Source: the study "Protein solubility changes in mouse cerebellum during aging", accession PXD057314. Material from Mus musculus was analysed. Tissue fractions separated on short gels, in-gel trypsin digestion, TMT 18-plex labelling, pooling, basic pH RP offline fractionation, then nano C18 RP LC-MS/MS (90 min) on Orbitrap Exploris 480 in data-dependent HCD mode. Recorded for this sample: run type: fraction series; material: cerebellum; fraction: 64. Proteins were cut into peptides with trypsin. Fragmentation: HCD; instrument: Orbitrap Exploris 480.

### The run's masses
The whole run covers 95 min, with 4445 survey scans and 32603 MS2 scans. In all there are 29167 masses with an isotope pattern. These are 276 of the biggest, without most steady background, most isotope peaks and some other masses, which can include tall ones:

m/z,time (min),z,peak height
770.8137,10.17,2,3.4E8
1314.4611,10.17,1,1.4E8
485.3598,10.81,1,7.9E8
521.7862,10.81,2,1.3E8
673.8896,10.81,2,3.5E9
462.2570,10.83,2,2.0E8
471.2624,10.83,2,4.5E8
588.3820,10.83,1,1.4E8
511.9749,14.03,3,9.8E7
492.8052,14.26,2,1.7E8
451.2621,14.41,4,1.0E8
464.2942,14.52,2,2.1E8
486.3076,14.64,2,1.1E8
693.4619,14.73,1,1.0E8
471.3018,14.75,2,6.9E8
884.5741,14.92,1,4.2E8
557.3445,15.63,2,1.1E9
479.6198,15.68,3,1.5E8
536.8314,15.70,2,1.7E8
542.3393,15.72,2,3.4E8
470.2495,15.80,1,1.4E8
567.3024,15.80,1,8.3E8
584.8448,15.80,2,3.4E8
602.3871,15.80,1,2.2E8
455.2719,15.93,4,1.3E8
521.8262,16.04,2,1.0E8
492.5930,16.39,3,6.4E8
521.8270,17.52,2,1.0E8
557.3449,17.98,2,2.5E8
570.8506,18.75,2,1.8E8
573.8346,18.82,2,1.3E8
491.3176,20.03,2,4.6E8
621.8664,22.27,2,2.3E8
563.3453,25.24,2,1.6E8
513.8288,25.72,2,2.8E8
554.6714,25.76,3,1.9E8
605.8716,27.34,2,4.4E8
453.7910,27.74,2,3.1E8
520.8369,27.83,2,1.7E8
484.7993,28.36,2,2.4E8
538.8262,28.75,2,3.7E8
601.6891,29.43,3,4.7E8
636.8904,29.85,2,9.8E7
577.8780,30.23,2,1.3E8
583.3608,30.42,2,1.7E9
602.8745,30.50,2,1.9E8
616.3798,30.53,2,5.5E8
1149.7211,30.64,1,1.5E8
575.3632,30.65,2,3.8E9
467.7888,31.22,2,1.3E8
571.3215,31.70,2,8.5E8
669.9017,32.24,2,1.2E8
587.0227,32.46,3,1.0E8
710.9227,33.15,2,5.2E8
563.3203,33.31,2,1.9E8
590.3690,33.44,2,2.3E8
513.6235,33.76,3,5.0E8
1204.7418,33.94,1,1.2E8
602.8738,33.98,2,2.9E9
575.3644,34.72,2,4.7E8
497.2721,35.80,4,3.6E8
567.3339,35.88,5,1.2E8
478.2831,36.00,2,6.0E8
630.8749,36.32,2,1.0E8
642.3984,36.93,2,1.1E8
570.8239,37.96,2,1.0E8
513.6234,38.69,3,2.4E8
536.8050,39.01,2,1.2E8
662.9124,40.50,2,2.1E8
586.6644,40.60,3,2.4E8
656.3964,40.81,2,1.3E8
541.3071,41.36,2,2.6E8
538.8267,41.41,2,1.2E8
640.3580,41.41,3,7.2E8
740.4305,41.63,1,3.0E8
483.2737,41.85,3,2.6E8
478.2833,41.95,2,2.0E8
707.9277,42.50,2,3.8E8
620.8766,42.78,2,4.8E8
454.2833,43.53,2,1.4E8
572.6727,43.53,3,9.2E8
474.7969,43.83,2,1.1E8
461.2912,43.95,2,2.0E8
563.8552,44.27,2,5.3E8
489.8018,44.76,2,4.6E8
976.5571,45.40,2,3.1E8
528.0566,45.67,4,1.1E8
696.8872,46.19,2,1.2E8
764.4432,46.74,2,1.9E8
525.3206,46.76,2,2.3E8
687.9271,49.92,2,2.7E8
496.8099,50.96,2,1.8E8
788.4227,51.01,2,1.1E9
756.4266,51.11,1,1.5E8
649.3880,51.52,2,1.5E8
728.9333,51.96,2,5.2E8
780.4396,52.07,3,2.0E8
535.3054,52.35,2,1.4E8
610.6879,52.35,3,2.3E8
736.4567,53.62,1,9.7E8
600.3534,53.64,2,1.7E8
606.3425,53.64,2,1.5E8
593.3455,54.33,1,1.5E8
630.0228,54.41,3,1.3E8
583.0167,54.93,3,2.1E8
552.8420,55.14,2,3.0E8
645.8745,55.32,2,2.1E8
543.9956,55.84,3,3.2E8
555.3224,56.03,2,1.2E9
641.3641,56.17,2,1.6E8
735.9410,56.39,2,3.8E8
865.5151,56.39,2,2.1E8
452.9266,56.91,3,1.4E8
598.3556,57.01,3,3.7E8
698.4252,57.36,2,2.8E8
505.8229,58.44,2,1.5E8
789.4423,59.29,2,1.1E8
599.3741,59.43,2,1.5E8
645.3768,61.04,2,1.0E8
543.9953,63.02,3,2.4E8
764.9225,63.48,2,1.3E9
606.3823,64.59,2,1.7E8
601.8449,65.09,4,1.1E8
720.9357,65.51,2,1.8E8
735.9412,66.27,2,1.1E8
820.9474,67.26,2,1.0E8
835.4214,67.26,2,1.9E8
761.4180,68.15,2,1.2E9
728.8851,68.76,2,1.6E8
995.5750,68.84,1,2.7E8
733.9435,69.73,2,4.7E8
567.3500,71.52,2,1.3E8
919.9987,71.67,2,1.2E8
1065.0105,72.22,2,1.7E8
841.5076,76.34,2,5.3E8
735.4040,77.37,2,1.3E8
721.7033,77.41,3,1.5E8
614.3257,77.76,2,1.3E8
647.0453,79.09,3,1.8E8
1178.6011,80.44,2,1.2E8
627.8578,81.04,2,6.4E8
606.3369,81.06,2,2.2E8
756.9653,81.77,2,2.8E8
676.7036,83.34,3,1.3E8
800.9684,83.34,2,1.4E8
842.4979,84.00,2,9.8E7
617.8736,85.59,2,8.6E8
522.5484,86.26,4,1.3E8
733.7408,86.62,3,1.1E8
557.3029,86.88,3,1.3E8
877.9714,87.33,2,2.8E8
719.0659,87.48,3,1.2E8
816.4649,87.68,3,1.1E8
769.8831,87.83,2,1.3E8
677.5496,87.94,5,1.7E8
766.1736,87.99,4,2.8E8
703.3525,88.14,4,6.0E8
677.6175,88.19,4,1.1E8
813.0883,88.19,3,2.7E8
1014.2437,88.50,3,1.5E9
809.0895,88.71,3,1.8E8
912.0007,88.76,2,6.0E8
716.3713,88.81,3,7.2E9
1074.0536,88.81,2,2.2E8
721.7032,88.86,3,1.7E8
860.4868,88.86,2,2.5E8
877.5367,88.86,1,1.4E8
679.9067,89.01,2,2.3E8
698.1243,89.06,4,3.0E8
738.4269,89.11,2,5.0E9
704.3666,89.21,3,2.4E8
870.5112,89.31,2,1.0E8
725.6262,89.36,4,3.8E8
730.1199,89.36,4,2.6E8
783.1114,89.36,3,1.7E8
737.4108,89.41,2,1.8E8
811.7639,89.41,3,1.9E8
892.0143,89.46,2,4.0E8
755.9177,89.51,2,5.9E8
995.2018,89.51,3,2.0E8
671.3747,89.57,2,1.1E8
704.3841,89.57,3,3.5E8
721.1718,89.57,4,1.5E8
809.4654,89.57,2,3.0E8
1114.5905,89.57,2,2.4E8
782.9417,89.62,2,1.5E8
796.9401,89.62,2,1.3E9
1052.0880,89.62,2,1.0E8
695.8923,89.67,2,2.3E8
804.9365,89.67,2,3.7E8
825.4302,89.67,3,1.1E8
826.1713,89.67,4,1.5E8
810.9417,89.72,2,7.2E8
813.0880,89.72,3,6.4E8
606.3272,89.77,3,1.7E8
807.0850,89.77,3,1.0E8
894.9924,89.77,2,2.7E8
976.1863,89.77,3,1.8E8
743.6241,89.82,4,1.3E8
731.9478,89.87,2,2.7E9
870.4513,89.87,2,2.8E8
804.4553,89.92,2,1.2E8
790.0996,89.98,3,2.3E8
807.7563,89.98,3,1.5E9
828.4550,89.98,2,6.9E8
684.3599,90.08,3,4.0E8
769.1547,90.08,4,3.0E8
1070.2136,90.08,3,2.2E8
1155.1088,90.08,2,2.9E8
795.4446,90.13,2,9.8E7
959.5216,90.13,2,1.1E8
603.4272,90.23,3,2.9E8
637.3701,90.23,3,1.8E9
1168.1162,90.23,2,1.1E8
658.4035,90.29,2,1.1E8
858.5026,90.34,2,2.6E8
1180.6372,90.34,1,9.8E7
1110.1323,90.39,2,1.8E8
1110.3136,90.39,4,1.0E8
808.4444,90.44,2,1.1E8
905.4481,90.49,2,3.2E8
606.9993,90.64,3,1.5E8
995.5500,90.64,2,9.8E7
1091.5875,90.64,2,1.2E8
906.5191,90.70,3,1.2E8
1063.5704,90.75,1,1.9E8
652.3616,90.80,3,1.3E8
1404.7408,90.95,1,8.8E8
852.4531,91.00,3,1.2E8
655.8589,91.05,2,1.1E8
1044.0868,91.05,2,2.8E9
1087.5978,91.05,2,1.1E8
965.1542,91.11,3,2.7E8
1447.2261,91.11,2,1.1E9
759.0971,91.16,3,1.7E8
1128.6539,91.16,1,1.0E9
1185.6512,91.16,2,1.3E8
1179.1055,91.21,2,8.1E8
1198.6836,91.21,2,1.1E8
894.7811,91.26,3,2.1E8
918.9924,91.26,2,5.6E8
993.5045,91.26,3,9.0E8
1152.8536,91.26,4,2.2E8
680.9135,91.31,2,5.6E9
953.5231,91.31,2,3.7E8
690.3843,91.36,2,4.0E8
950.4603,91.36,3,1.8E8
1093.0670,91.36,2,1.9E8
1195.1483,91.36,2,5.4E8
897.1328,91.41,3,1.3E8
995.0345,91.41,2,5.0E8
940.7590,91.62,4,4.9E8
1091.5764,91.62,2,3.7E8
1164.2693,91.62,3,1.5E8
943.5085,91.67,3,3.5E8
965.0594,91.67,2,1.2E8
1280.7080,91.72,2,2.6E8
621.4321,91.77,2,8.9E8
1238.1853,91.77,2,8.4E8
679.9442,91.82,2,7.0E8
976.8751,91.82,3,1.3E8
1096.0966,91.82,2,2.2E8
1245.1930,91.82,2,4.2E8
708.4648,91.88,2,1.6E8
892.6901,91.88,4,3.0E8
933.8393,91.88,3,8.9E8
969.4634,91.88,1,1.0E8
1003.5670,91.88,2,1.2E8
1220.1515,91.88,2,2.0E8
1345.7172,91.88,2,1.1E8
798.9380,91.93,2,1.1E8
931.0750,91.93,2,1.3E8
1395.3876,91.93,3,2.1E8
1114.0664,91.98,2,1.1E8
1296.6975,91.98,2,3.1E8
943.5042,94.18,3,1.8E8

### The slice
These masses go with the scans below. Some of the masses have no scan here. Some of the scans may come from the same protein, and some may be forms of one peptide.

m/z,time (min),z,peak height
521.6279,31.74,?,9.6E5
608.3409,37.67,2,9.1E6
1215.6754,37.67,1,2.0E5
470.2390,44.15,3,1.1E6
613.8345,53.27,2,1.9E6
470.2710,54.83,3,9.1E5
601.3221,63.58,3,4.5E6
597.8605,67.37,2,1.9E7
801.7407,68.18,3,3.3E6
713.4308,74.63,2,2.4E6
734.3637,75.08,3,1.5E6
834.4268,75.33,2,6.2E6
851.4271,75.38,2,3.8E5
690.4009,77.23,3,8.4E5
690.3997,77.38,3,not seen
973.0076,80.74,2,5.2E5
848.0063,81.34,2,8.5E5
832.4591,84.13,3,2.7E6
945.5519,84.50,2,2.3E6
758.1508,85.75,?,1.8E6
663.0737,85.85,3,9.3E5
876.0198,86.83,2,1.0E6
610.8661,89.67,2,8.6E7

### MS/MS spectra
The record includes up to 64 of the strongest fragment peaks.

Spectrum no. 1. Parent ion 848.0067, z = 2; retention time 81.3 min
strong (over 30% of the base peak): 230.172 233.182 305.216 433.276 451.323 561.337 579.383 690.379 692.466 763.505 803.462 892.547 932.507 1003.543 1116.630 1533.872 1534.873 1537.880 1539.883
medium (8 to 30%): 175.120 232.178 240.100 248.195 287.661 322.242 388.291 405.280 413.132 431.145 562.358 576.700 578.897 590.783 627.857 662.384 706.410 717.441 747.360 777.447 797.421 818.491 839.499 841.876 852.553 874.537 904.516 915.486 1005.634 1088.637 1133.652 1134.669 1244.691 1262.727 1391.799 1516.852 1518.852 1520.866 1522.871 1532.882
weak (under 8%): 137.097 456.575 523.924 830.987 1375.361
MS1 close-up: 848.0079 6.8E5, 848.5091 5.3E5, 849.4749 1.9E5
Top hit: (tmtpro)-QQELEALQK(tmtpro) - confident, 99%
Labelled peaks:
932.507 → b5
690.379 → b3
1003.543 → b6
451.323 → y1
433.276 → b1
579.383 → y2
803.462 → b4
1116.630 → b7
763.505 → y4
692.466 → y3
892.547 → y5
561.337 → b2
305.216 → tag ion
1244.691 → b8
1005.634 → y6
562.358 → y2-NH3
839.499 → precursor-NH3++
1134.669 → y7
904.516 → a5
662.384 → a3
405.280 → a1
1262.727 → y8
1088.637 → a7
874.537 → y5-H2O
915.486 → b5-NH3

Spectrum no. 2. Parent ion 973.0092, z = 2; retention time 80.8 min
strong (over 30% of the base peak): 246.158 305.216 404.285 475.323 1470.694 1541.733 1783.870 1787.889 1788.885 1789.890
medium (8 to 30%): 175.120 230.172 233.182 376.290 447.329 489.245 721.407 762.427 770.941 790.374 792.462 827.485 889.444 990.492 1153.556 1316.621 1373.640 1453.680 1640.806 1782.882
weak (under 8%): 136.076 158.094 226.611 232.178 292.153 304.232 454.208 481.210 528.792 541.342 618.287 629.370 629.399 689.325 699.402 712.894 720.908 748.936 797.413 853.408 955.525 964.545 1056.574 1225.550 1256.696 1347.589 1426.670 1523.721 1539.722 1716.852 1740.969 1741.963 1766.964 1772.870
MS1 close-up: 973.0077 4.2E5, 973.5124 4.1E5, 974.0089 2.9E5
Top hit: (tmtpro)-VAPGYYTVTAEQDAR - confident, 99%
Labelled peaks:
246.158 → y2
404.285 → b1
1470.694 → y13
475.323 → b2
1541.733 → y14
305.216 → tag ion
376.290 → a1
175.120 → y1
489.245 → y4
990.492 → y9
1373.640 → y12
1153.556 → y10
790.374 → y7
889.444 → y8
792.462 → b5
1453.680 → y13-NH3
1316.621 → y11
447.329 → a2
689.325 → y6
1056.574 → b7
629.399 → b4
1523.721 → y14-H2O
158.094 → y1-NH3
136.076 → immonium Y
1256.696 → b9
618.287 → y5
955.525 → b6
481.210 → int(PGYY)

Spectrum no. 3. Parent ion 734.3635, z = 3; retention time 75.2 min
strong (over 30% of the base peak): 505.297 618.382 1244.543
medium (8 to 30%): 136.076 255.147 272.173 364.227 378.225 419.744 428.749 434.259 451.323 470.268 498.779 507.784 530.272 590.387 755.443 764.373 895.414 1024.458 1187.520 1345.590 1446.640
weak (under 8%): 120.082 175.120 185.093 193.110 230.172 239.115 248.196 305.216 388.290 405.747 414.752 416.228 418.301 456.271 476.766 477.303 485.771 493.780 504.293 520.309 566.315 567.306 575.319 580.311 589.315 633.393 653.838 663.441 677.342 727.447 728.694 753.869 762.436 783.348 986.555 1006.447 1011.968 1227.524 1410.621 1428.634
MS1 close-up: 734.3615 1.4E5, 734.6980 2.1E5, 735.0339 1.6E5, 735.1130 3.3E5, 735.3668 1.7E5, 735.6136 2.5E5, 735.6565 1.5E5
Top hit: (tmtpro)-EALHTTGYEMSFNGSPR - confident, 99%
Labelled peaks:
618.382 → b3
505.297 → b2
1244.543 → y11
1345.590 → y12
895.414 → y8
764.373 → y7
1024.458 → y9
378.225 → b4++
1446.640 → y13
434.259 → b1
255.147 → y2-NH3
590.387 → a3
428.749 → b5++
498.779 → b7-H2O++
419.744 → b5-H2O++
1187.520 → y10
507.784 → b7++
136.076 → immonium Y
470.268 → b6-H2O++
755.443 → b4
530.272 → y5
272.173 → y2
175.120 → y1
677.342 → y6
653.838 → b9++
305.216 → tag ion
1428.634 → y13-H2O
185.093 → int(SP)
783.348 → y14-H2O++
416.228 → y4
727.447 → a4
753.869 → b11-H2O++
1227.524 → y11-NH3
589.315 → b8++
120.082 → immonium F
477.303 → a2
1006.447 → y9-H2O
580.311 → b8-H2O++
728.694 → precursor-NH3+++
239.115 → int(HT)

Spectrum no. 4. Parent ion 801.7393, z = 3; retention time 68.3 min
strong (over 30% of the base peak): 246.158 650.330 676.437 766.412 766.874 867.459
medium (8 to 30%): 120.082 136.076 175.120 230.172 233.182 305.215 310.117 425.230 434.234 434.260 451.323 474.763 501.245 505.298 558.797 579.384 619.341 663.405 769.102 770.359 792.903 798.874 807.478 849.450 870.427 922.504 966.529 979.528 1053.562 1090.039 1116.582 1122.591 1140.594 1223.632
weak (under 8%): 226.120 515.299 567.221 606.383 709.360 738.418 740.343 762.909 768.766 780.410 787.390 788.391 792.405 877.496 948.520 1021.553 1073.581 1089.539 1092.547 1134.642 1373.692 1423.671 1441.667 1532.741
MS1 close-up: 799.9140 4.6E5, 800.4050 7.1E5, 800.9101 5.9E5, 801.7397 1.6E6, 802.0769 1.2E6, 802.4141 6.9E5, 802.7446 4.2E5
Top hit: (tmtpro)-EANFTVSSM(ox)HGDMPQK(tmtpro) - confident, 99%
Labelled peaks:
676.437 → y3
867.459 → b5
766.412 → b4
979.528 → y6
619.341 → b3
807.478 → y4
451.323 → y1
966.529 → b6
798.874 → b12++
558.797 → y7++
849.450 → b5-H2O
1053.562 → b7
120.082 → immonium F
434.260 → b1
1140.594 → b8
922.504 → y5
1223.632 → b9-CH4SO
1116.582 → y7
305.215 → tag ion
310.117 → int(HGD)
579.384 → y2
1122.591 → b8-H2O
505.298 → b2
738.418 → a4
1373.692 → y10-CH4SO
780.410 → precursor-CH4SO+++
948.520 → b6-H2O
1532.741 → b12-CH4SO
226.120 → int(PQ)

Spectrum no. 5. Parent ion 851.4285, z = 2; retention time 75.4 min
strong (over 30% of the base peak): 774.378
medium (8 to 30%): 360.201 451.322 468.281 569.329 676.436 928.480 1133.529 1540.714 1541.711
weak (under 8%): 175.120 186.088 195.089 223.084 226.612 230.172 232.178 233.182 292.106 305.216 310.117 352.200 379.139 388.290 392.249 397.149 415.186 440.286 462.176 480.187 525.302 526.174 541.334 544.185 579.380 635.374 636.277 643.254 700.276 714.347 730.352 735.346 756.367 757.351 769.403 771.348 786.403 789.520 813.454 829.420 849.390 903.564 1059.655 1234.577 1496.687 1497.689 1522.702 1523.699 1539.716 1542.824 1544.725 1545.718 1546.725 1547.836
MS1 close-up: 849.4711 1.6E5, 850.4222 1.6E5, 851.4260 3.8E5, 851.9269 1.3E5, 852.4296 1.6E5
Top hit: (tmtpro)-YTPFDPTSEGQR - confident, 99%
Labelled peaks:
774.378 → y7
928.480 → b5
468.281 → b1
569.329 → b2
1133.529 → y10
360.201 → y3
175.120 → y1
305.216 → tag ion
756.367 → y7-H2O
757.351 → y7-NH3
440.286 → a1
1234.577 → y11
541.334 → a2
813.454 → b4
415.186 → int(PTSE)
186.088 → int(GQ)

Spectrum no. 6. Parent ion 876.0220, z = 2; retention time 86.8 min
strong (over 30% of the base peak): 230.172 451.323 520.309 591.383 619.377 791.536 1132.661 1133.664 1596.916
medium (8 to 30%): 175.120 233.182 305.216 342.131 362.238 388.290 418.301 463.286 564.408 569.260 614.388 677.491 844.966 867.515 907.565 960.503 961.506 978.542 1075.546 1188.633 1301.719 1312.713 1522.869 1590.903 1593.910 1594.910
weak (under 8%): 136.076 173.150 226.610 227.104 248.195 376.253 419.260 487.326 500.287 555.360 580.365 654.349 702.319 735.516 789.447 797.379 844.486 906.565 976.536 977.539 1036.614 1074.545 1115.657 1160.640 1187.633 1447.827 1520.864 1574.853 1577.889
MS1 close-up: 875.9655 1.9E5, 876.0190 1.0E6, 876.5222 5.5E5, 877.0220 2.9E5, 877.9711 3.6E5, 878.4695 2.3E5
Top hit: (tmtpro)-GTGVPEDGGLIK(tmtpro) - confident, 99%
Labelled peaks:
619.377 → b4
451.323 → y1
591.383 → a4
520.309 → b3
791.536 → y5
1132.661 → y8
305.216 → tag ion
564.408 → y2
960.503 → b7
463.286 → b2
362.238 → b1
569.260 → int(PEDGGL)
677.491 → y3
342.131 → int(PED)
1074.545 → b9
1187.633 → b10
906.565 → y6

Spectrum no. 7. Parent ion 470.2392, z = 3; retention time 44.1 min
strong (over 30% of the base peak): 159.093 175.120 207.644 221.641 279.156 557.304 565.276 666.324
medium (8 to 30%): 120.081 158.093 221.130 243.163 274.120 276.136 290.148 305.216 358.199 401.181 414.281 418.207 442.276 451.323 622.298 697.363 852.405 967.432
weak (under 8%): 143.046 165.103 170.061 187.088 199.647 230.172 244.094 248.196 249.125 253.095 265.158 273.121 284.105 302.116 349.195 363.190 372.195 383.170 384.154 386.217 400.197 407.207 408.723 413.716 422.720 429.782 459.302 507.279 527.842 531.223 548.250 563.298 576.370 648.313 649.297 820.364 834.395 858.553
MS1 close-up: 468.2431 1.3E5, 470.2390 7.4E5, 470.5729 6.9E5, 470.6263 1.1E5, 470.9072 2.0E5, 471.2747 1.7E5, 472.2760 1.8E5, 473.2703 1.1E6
Top hit: (tmtpro)-HDWTFQDR - confident, 99%
Labelled peaks:
159.093 → immonium W
666.324 → y5
565.276 → y4
175.120 → y1
557.304 → b2
221.641 → b1++
279.156 → b2++
120.081 → immonium F
852.405 → y6
442.276 → b1
305.216 → tag ion
418.207 → y3
401.181 → y3-NH3
414.281 → a1
158.093 → y1-NH3
967.432 → y7
274.120 → int(DW-CO)
290.148 → y2
221.130 → int(TF-CO)
276.136 → int(FQ)
548.250 → y4-NH3
273.121 → y2-NH3
372.195 → b3++
249.125 → int(TF)
244.094 → int(QD)
648.313 → y5-H2O
413.716 → b4-H2O++
302.116 → int(DW)
400.197 → y3-H2O
422.720 → b4++
834.395 → y6-H2O
363.190 → b3-H2O++
649.297 → y5-NH3

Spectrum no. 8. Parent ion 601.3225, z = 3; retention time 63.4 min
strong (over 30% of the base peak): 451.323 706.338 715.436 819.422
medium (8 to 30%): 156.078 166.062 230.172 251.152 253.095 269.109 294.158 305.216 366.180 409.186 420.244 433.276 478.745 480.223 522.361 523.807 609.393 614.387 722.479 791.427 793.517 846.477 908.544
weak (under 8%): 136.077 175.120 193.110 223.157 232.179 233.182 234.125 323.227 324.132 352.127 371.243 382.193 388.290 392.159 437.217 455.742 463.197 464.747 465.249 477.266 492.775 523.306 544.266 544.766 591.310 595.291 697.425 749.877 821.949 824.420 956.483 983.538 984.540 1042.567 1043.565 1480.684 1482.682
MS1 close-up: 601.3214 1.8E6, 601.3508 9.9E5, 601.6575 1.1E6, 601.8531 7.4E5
Top hit: (tmtpro)-DGNDLHMTYK(tmtpro) - confident, 99%
Labelled peaks:
706.338 → b4
819.422 → b5
451.323 → y1
715.436 → y3
846.477 → y4
614.387 → y2
420.244 → b1
251.152 → int(LH)
478.745 → b6++
305.216 → tag ion
480.223 → int(NDLH)
791.427 → a5
269.109 → int(HM)
366.180 → int(DLH)
591.310 → b3
223.157 → int(LH-CO)
956.483 → b6
136.077 → immonium Y
477.266 → b2
544.766 → b7++ 13C
984.540 → y5 13C
697.425 → y3-H2O
983.538 → y5
544.266 → b7++
382.193 → int(LHM)

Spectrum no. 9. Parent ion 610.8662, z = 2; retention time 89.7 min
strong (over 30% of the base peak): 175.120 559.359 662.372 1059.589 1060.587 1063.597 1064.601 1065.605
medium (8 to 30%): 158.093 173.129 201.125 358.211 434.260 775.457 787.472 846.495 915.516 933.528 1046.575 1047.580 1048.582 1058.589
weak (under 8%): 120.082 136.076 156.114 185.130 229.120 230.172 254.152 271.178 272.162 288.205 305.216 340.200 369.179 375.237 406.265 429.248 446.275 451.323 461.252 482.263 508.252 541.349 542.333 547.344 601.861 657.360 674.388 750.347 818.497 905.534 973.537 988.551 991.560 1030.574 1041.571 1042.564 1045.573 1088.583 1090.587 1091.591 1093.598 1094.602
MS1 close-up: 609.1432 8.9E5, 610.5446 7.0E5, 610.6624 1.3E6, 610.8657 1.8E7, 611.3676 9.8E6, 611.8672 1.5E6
Top hit: (tmtpro)-ELDLASLR - confident, 99%
Labelled peaks:
559.359 → y5
662.372 → b3
175.120 → y1
787.472 → y7
775.457 → b4
434.260 → b1
915.516 → b6-H2O
846.495 → b5
173.129 → int(SL-CO)
158.093 → y1-NH3
933.528 → b6
358.211 → y3-NH3
201.125 → int(SL)
271.178 → y2-NH3
446.275 → y4
375.237 → y3
288.205 → y2
657.360 → y6-NH3
547.344 → b2
674.388 → y6
406.265 → a1
254.152 → int(LAS-H2O)
542.333 → y5-NH3
601.861 → precursor-H2O++
229.120 → int(LD)
272.162 → int(LAS)
905.534 → a6
429.248 → y4-NH3
818.497 → a5
541.349 → y5-H2O
305.216 → tag ion
185.130 → int(LA)

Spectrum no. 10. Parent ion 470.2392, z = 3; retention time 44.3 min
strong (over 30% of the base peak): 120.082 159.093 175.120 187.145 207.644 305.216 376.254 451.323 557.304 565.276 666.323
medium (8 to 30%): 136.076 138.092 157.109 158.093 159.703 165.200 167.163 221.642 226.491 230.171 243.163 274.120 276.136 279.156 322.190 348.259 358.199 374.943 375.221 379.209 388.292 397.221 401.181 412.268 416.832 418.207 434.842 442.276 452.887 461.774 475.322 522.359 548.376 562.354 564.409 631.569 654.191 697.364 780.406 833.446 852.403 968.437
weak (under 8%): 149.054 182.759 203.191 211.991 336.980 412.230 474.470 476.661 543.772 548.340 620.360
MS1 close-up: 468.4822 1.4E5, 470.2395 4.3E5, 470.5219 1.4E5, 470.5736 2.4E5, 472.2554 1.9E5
Same precursor as scan 7 and at about the same time. The peaks in common include scan 7's b1++, b2, b2++, y1, y3, y4, y5 and y6.
Top hit: (tmtpro)-HDWTFQDR - confident, 99%
Labelled peaks:
159.093 → immonium W
175.120 → y1
666.323 → y5
120.082 → immonium F
305.216 → tag ion
557.304 → b2
565.276 → y4
221.642 → b1++
442.276 → b1
158.093 → y1-NH3
279.156 → b2++
418.207 → y3
852.403 → y6
401.181 → y3-NH3
276.136 → int(FQ)
157.109 → y1-H2O

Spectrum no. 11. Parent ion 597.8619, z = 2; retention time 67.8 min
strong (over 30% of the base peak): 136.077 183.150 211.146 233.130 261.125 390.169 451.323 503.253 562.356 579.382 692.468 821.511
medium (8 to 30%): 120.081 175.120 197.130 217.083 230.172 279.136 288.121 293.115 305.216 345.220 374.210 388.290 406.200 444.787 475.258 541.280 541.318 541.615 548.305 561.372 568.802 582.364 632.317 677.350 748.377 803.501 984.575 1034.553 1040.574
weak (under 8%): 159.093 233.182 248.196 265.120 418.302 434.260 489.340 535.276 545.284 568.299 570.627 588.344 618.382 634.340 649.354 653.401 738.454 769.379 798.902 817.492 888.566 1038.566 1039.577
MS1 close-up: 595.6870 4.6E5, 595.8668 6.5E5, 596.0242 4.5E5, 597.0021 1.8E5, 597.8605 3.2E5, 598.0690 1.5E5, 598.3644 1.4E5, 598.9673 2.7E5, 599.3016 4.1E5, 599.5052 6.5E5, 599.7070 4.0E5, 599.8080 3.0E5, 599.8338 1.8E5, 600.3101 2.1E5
Top hit: (ac)-YPSLLQK(tmtpro) - possible, 50%
Labelled peaks:
451.323 → y1
390.169 → b3
579.382 → y2
692.468 → y3
136.077 → immonium Y
562.356 → y2-NH3
503.253 → b4
305.216 → tag ion
475.258 → a4
561.372 → y2-H2O

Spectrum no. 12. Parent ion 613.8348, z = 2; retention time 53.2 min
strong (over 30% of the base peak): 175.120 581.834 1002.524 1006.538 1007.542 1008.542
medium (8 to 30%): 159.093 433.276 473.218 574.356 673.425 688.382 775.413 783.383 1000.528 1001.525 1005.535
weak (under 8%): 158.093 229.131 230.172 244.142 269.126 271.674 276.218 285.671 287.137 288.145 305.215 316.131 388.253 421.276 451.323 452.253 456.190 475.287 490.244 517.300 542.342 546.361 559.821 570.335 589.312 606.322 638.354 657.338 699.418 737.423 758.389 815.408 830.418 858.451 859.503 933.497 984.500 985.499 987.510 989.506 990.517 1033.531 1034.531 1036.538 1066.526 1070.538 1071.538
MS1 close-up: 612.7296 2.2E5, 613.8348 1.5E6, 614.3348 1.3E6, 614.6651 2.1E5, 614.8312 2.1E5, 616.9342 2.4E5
Top hit: (tmtpro)-M(ox)SVVWER - confident, 99%
Labelled peaks:
581.834 → precursor-CH4SO++
175.120 → y1
673.425 → b4-CH4SO
159.093 → immonium W
688.382 → y5
775.413 → y6
574.356 → b3-CH4SO
473.218 → y3-NH3
737.423 → b4
305.215 → tag ion
158.093 → y1-NH3
287.137 → y2-NH3
638.354 → b3
1034.531 → b6-H2O
475.287 → b2-CH4SO
490.244 → y3
859.503 → b5-CH4SO
589.312 → y4
758.389 → y6-NH3
452.253 → b1

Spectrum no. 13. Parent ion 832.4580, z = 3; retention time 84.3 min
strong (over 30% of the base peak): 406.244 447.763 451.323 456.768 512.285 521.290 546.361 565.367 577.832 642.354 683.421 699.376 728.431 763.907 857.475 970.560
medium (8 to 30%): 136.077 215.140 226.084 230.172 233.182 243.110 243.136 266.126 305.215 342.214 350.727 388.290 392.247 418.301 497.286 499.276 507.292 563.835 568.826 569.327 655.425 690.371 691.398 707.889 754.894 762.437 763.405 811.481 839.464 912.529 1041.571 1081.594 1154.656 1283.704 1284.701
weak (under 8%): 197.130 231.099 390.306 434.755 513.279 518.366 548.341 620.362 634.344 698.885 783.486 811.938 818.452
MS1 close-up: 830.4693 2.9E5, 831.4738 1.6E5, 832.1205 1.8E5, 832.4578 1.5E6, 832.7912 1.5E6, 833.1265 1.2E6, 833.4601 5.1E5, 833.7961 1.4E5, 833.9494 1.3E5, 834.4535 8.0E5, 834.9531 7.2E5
Top hit: (tmtpro)-LQHQTELENQLEYNK(tmtpro) - confident, 99%
Labelled peaks:
521.290 → b6++
728.431 → y3
565.367 → y2
546.361 → b2
857.475 → y4
683.421 → b3
406.244 → b4++
456.768 → b5++
451.323 → y1
699.376 → b9++
512.285 → b6-H2O++
642.354 → b8++
577.832 → b7++
970.560 → y5
763.907 → b10++ 13C
447.763 → b5-H2O++
811.481 → b4
418.301 → b1
655.425 → a3
1041.571 → b6
305.215 → tag ion
763.405 → b10++
342.214 → b3++
754.894 → b10-NH3++
243.110 → int(NQ)
912.529 → b5
839.464 → y4-H2O
690.371 → b9-H2O++
136.077 → immonium Y
1154.656 → b7
243.136 → int(EL)
1284.701 → b8 13C
1283.704 → b8
569.327 → b7-H2O++ 13C
266.126 → int(QH)
568.826 → b7-H2O++
215.140 → int(EL-CO)
1081.594 → y6-NH3
518.366 → a2
390.306 → a1
548.341 → y2-NH3
231.099 → int(TE)
783.486 → a4

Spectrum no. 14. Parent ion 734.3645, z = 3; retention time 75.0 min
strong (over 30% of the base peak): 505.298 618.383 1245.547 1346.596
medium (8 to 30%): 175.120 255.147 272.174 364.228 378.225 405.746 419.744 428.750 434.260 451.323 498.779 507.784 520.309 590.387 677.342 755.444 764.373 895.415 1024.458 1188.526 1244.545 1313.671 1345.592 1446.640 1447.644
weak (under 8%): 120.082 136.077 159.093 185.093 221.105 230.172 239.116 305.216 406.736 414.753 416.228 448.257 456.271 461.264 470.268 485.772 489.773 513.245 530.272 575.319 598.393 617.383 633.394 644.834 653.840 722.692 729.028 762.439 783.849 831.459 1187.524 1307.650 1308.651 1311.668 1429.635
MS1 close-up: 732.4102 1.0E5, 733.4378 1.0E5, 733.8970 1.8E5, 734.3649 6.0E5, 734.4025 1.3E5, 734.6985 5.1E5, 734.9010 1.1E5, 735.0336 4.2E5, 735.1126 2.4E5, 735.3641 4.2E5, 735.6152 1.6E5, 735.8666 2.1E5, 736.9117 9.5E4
Same precursor as scan 3 and at about the same time. The peaks in common include scan 3's y6, y7, y8, y9, y10, y11, y12 and y13.
Top hit: (tmtpro)-EALHTTGYEMSFNGSPR - confident, 99%
Labelled peaks:
618.383 → b3
505.298 → b2
1245.547 → y11 13C
895.415 → y8
1024.458 → y9
764.373 → y7
1244.545 → y11
378.225 → b4++
255.147 → y2-NH3
1345.592 → y12
590.387 → a3
434.260 → b1
428.750 → b5++
1446.640 → y13
419.744 → b5-H2O++
175.120 → y1
1188.526 → y10 13C
498.779 → b7-H2O++
272.174 → y2
755.444 → b4
677.342 → y6
507.784 → b7++
1187.524 → y10
120.082 → immonium F
530.272 → y5
136.077 → immonium Y
653.840 → b9++
221.105 → int(HT-H2O)
305.216 → tag ion
416.228 → y4
513.245 → y5-NH3
470.268 → b6-H2O++
239.116 → int(HT)
185.093 → int(SP)
644.834 → b9-H2O++

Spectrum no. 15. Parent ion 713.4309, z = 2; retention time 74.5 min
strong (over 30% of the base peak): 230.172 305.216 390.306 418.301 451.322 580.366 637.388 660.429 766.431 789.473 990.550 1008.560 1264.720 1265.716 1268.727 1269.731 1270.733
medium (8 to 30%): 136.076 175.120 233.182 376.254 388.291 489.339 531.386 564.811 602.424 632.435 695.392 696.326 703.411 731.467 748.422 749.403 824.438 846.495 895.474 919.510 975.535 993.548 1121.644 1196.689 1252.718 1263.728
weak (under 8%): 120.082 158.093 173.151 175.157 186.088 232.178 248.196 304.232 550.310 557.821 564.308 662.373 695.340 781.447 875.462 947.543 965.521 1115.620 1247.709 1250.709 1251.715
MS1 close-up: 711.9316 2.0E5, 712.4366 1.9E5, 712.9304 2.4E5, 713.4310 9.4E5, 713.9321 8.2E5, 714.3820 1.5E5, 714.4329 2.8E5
Top hit: (tmtpro)-LLEEGEK(tmtpro) - confident, 99%
Labelled peaks:
418.301 → b1
451.322 → y1
637.388 → y3
305.216 → tag ion
1008.560 → y6
660.429 → b3
789.473 → b4
580.366 → y2
990.550 → y6-H2O
390.306 → a1
766.431 → y4
531.386 → b2
975.535 → b6
846.495 → b5
895.474 → y5
749.403 → y4-NH3
632.435 → a3
748.422 → y4-H2O
947.543 → a6

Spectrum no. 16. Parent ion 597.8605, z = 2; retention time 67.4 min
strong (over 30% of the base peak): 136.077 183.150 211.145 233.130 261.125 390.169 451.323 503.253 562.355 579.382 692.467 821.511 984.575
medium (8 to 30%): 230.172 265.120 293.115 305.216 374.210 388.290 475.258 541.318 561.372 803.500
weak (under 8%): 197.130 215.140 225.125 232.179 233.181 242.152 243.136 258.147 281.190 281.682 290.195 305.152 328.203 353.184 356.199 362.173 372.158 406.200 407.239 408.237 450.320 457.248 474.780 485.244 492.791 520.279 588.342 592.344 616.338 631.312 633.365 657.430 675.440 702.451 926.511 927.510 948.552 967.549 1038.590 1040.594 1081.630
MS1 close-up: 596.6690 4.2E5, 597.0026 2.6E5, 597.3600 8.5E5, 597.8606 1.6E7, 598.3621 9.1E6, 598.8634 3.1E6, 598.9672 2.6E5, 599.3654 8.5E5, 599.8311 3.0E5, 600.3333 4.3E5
Top hit: (ac)-YPSLLQK(tmtpro) - possible, 50%
Labelled peaks:
451.323 → y1
579.382 → y2
390.169 → b3
692.467 → y3
136.077 → immonium Y
503.253 → b4
562.355 → y2-NH3
475.258 → a4
305.216 → tag ion
561.372 → y2-H2O
588.342 → a5
362.173 → a3
242.152 → int(LQ)
675.440 → y3-NH3
616.338 → b5
485.244 → b4-H2O
372.158 → b3-H2O

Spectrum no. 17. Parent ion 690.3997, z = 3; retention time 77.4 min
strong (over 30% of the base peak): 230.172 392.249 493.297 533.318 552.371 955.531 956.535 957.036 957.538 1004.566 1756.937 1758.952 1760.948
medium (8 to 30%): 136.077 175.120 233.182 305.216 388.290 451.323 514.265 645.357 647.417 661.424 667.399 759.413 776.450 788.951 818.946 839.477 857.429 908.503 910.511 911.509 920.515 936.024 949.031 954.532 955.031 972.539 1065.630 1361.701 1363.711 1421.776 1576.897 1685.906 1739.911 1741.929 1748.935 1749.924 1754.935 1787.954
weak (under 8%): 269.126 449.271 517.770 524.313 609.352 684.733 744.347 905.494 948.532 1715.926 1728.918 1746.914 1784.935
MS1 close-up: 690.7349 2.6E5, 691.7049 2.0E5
Top hit: (tmtpro)-STPVSLDERIDTK(tmtpro) - confident, 99%
Labelled peaks:
533.318 → y6++
552.371 → y2
1004.566 → b7
493.297 → b2
392.249 → b1
451.323 → y1
667.399 → y3
305.216 → tag ion
759.413 → b11++
1576.897 → y11
788.951 → y11++
514.265 → int(LDER)
839.477 → y12++
776.450 → b5
645.357 → b9++
1065.630 → y6
524.313 → y6-H2O++

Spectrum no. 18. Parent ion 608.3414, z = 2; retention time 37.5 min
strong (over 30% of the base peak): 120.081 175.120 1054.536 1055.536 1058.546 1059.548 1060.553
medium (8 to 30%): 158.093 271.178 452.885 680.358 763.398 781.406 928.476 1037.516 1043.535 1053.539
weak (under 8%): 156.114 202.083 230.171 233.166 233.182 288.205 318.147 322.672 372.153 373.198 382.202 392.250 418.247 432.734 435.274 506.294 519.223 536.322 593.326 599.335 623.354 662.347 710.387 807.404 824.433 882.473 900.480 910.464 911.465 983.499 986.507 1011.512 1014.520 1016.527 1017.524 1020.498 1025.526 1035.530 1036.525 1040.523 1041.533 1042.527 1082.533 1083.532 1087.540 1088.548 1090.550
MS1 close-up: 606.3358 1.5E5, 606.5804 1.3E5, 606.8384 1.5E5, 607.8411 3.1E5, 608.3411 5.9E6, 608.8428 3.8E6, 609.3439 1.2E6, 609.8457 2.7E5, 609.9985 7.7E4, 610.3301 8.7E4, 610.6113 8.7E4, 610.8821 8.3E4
Top hit: (tmtpro)-SNSSTFIR - confident, 99%
Labelled peaks:
175.120 → y1
120.081 → immonium F
781.406 → b5
928.476 → b6
763.398 → b5-H2O
271.178 → y2-NH3
158.093 → y1-NH3
680.358 → b4
536.322 → y4
900.480 → a6
710.387 → y6
593.326 → b3
807.404 → y7-NH3
911.465 → b6-H2O 13C
910.464 → b6-H2O
824.433 → y7
662.347 → b4-H2O
418.247 → y3-NH3
506.294 → b2
599.335 → precursor-H2O++
623.354 → y5
435.274 → y3
392.250 → b1
288.205 → y2

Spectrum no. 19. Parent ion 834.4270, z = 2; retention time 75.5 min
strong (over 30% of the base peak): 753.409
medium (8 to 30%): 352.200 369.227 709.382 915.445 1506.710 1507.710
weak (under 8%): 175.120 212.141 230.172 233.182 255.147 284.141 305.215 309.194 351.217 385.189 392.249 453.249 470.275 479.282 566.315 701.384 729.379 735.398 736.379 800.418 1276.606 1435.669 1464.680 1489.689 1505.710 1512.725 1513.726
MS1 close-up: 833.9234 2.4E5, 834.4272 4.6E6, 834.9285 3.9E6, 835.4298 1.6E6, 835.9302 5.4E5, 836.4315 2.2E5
Top hit: (tmtpro)-SSSYADPWTPPR - confident, 99%
Labelled peaks:
753.409 → y6
915.445 → b6
352.200 → y3-NH3
369.227 → y3
175.120 → y1
392.249 → b1
800.418 → b5
255.147 → y2-NH3
566.315 → b3
729.379 → b4
736.379 → y6-NH3
735.398 → y6-H2O
470.275 → y4
453.249 → y4-NH3
284.141 → int(PW)
479.282 → b2
385.189 → int(PWT)
701.384 → a4
1276.606 → y11
305.215 → tag ion
351.217 → y3-H2O

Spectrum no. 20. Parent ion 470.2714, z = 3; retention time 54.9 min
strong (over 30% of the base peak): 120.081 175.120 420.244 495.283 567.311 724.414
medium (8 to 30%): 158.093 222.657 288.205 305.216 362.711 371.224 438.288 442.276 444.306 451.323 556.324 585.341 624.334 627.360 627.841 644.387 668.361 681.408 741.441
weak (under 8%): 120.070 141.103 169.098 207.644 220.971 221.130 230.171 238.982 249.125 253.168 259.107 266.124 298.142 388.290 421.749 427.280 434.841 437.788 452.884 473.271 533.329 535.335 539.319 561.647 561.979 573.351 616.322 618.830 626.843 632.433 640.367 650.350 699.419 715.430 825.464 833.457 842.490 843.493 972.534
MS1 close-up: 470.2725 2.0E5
Top hit: (tmtpro)-DFTPAELRR - confident, 99%
Labelled peaks:
120.081 → immonium F
175.120 → y1
420.244 → b1
724.414 → y6-NH3
567.311 → b2
495.283 → y8++
371.224 → y6++
741.441 → y6
222.657 → y3++
305.216 → tag ion
668.361 → b3
362.711 → y6-NH3++
627.360 → y5-NH3
444.306 → y3
556.324 → y4-NH3
644.387 → y5
158.093 → y1-NH3
141.103 → int(PA-CO)
221.130 → int(FT-CO)
298.142 → int(PAE)
825.464 → y7-NH3
421.749 → y7++
427.280 → y3-NH3
539.319 → a2
972.534 → y8-NH3
650.350 → b3-H2O
573.351 → y4
169.098 → int(PA)
249.125 → int(FT)
842.490 → y7
640.367 → a3

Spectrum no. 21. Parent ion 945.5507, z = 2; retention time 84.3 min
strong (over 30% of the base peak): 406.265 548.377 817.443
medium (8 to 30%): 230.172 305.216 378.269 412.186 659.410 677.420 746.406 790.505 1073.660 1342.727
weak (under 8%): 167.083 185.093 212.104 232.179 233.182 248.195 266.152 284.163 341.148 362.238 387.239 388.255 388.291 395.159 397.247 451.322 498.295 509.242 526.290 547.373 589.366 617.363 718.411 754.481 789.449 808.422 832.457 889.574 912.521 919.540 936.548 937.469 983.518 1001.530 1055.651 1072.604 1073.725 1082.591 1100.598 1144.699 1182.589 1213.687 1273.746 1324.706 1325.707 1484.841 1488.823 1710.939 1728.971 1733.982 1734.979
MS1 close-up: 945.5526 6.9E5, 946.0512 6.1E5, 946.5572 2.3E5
Top hit: (tmtpro)-TPNEAPSVLEPK(tmtpro) - confident, 99%
Labelled peaks:
548.377 → y2
406.265 → b1
817.443 → b5
746.406 → b4
1073.660 → y7
677.420 → y3
305.216 → tag ion
790.505 → y4
378.269 → a1
659.410 → y3-H2O
1342.727 → b10
412.186 → int(PNEA)
1213.687 → b9
341.148 → int(PNE)
1100.598 → b8
451.322 → y1
617.363 → b3
1484.841 → y11
1001.530 → b7
718.411 → a4
789.449 → a5
185.093 → int(PS)
1144.699 → y8
526.290 → int(PSVLE)
1072.604 → a8
266.152 → int(PSV-H2O)
1082.591 → b8-H2O
284.163 → int(PSV)
167.083 → int(PS-H2O)
397.247 → int(PSVL)
889.574 → y5
212.104 → int(PN)
1325.707 → b10-NH3
936.548 → precursor-H2O++
1055.651 → y7-H2O
1273.746 → y9
983.518 → b7-H2O
1324.706 → b10-H2O
509.242 → int(PNEAP)
589.366 → a3

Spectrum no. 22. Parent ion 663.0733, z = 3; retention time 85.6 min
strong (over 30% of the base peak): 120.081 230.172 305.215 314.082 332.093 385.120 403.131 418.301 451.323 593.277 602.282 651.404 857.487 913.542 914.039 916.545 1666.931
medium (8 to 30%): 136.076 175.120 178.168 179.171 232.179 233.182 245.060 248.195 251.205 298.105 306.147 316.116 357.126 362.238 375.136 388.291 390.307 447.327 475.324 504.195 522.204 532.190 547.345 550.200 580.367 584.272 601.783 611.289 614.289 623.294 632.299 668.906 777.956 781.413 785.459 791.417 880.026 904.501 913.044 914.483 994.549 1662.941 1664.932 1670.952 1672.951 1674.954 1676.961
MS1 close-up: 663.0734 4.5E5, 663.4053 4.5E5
Top hit: (tmtpro)-IEDELK(tmtpro)AEK(tmtpro) - confident, 99%
Labelled peaks:
451.323 → y1
651.404 → y3
305.215 → tag ion
418.301 → b1
791.417 → b4
904.501 → b5
580.367 → y2
668.906 → b6++
390.307 → a1
785.459 → y8++
547.345 → b2

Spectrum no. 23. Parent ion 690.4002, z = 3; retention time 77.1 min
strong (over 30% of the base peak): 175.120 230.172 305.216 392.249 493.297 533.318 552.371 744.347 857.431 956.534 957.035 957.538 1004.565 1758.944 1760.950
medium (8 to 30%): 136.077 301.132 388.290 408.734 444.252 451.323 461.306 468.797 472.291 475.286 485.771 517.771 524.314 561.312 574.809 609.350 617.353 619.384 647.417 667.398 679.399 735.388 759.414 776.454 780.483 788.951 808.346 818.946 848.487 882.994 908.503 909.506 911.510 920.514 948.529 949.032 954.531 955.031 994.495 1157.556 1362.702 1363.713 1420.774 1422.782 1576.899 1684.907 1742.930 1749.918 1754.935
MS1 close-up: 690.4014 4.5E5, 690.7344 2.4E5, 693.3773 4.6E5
Same precursor as scan 17 and at about the same time. The peaks in common include scan 17's b7, b11++, y1, y2, y3, y6++, y11 and y11++.
Top hit: (tmtpro)-STPVSLDERIDTK(tmtpro) - confident, 99%
Labelled peaks:
533.318 → y6++
493.297 → b2
1004.565 → b7
305.216 → tag ion
552.371 → y2
392.249 → b1
451.323 → y1
667.398 → y3
759.414 → b11++
468.797 → y5++
788.951 → y11++
776.454 → b5
475.286 → b2-H2O
780.483 → y4
1576.899 → y11
524.314 → y6-H2O++

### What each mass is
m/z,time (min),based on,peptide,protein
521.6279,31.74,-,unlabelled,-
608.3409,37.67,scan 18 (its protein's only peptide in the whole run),(tmtpro)-SNSSTFIR,Akap8 (rests on one peptide)
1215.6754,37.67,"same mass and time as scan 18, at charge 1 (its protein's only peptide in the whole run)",(tmtpro)-SNSSTFIR,Akap8 (rests on one peptide)
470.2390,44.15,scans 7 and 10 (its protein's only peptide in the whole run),(tmtpro)-HDWTFQDR,Rapgef3 (rests on one peptide)
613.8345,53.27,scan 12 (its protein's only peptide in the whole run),(tmtpro)-M(ox)SVVWER,Dpysl5 (rests on one peptide)
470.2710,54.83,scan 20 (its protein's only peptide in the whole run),(tmtpro)-DFTPAELRR,Pgrmc1 (rests on one peptide)
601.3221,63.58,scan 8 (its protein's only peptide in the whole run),(tmtpro)-DGNDLHMTYK(tmtpro),Dnaja2 (rests on one peptide)
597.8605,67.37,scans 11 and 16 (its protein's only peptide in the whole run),(ac)-YPSLLQK(tmtpro) (only a guess),"Zfp788, if the peptide is right (rests on one peptide)"
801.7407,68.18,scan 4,(tmtpro)-EANFTVSSM(ox)HGDMPQK(tmtpro),Eif4a3
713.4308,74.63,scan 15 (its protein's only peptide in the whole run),(tmtpro)-LLEEGEK(tmtpro),Wdfy3 (rests on one peptide)
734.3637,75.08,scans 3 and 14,(tmtpro)-EALHTTGYEMSFNGSPR,Ablim3
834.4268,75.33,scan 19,(tmtpro)-SSSYADPWTPPR,Ablim3
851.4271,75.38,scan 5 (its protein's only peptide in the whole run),(tmtpro)-YTPFDPTSEGQR,LOC72520 protein (Q811J2) (rests on one peptide)
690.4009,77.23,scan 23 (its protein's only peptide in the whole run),(tmtpro)-STPVSLDERIDTK(tmtpro),Dmxl1 (rests on one peptide)
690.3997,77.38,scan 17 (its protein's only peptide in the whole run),(tmtpro)-STPVSLDERIDTK(tmtpro),Dmxl1 (rests on one peptide)
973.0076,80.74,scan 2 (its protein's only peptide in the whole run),(tmtpro)-VAPGYYTVTAEQDAR,Itgb4 (rests on one peptide)
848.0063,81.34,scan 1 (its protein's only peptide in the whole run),(tmtpro)-QQELEALQK(tmtpro),Myo10 (rests on one peptide)
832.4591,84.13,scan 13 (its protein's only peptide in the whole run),(tmtpro)-LQHQTELENQLEYNK(tmtpro),Taok3 (rests on one peptide)
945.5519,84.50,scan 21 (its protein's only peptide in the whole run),(tmtpro)-TPNEAPSVLEPK(tmtpro),Pnisr (rests on one peptide)
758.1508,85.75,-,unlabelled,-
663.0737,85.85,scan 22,(tmtpro)-IEDELK(tmtpro)AEK(tmtpro),Lrrfip1 (or a close relative)
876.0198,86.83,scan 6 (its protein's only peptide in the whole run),(tmtpro)-GTGVPEDGGLIK(tmtpro),Lemd3 (rests on one peptide)
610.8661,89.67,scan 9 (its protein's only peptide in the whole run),(tmtpro)-ELDLASLR,Rdh14 (rests on one peptide)

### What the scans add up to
- Scans 3, 14 and 19: 2 peptides of Actin-binding LIM protein 3 (Ablim3, Q69ZX8). These scans cover residues 534-545 and 552-568 of its 682 residues.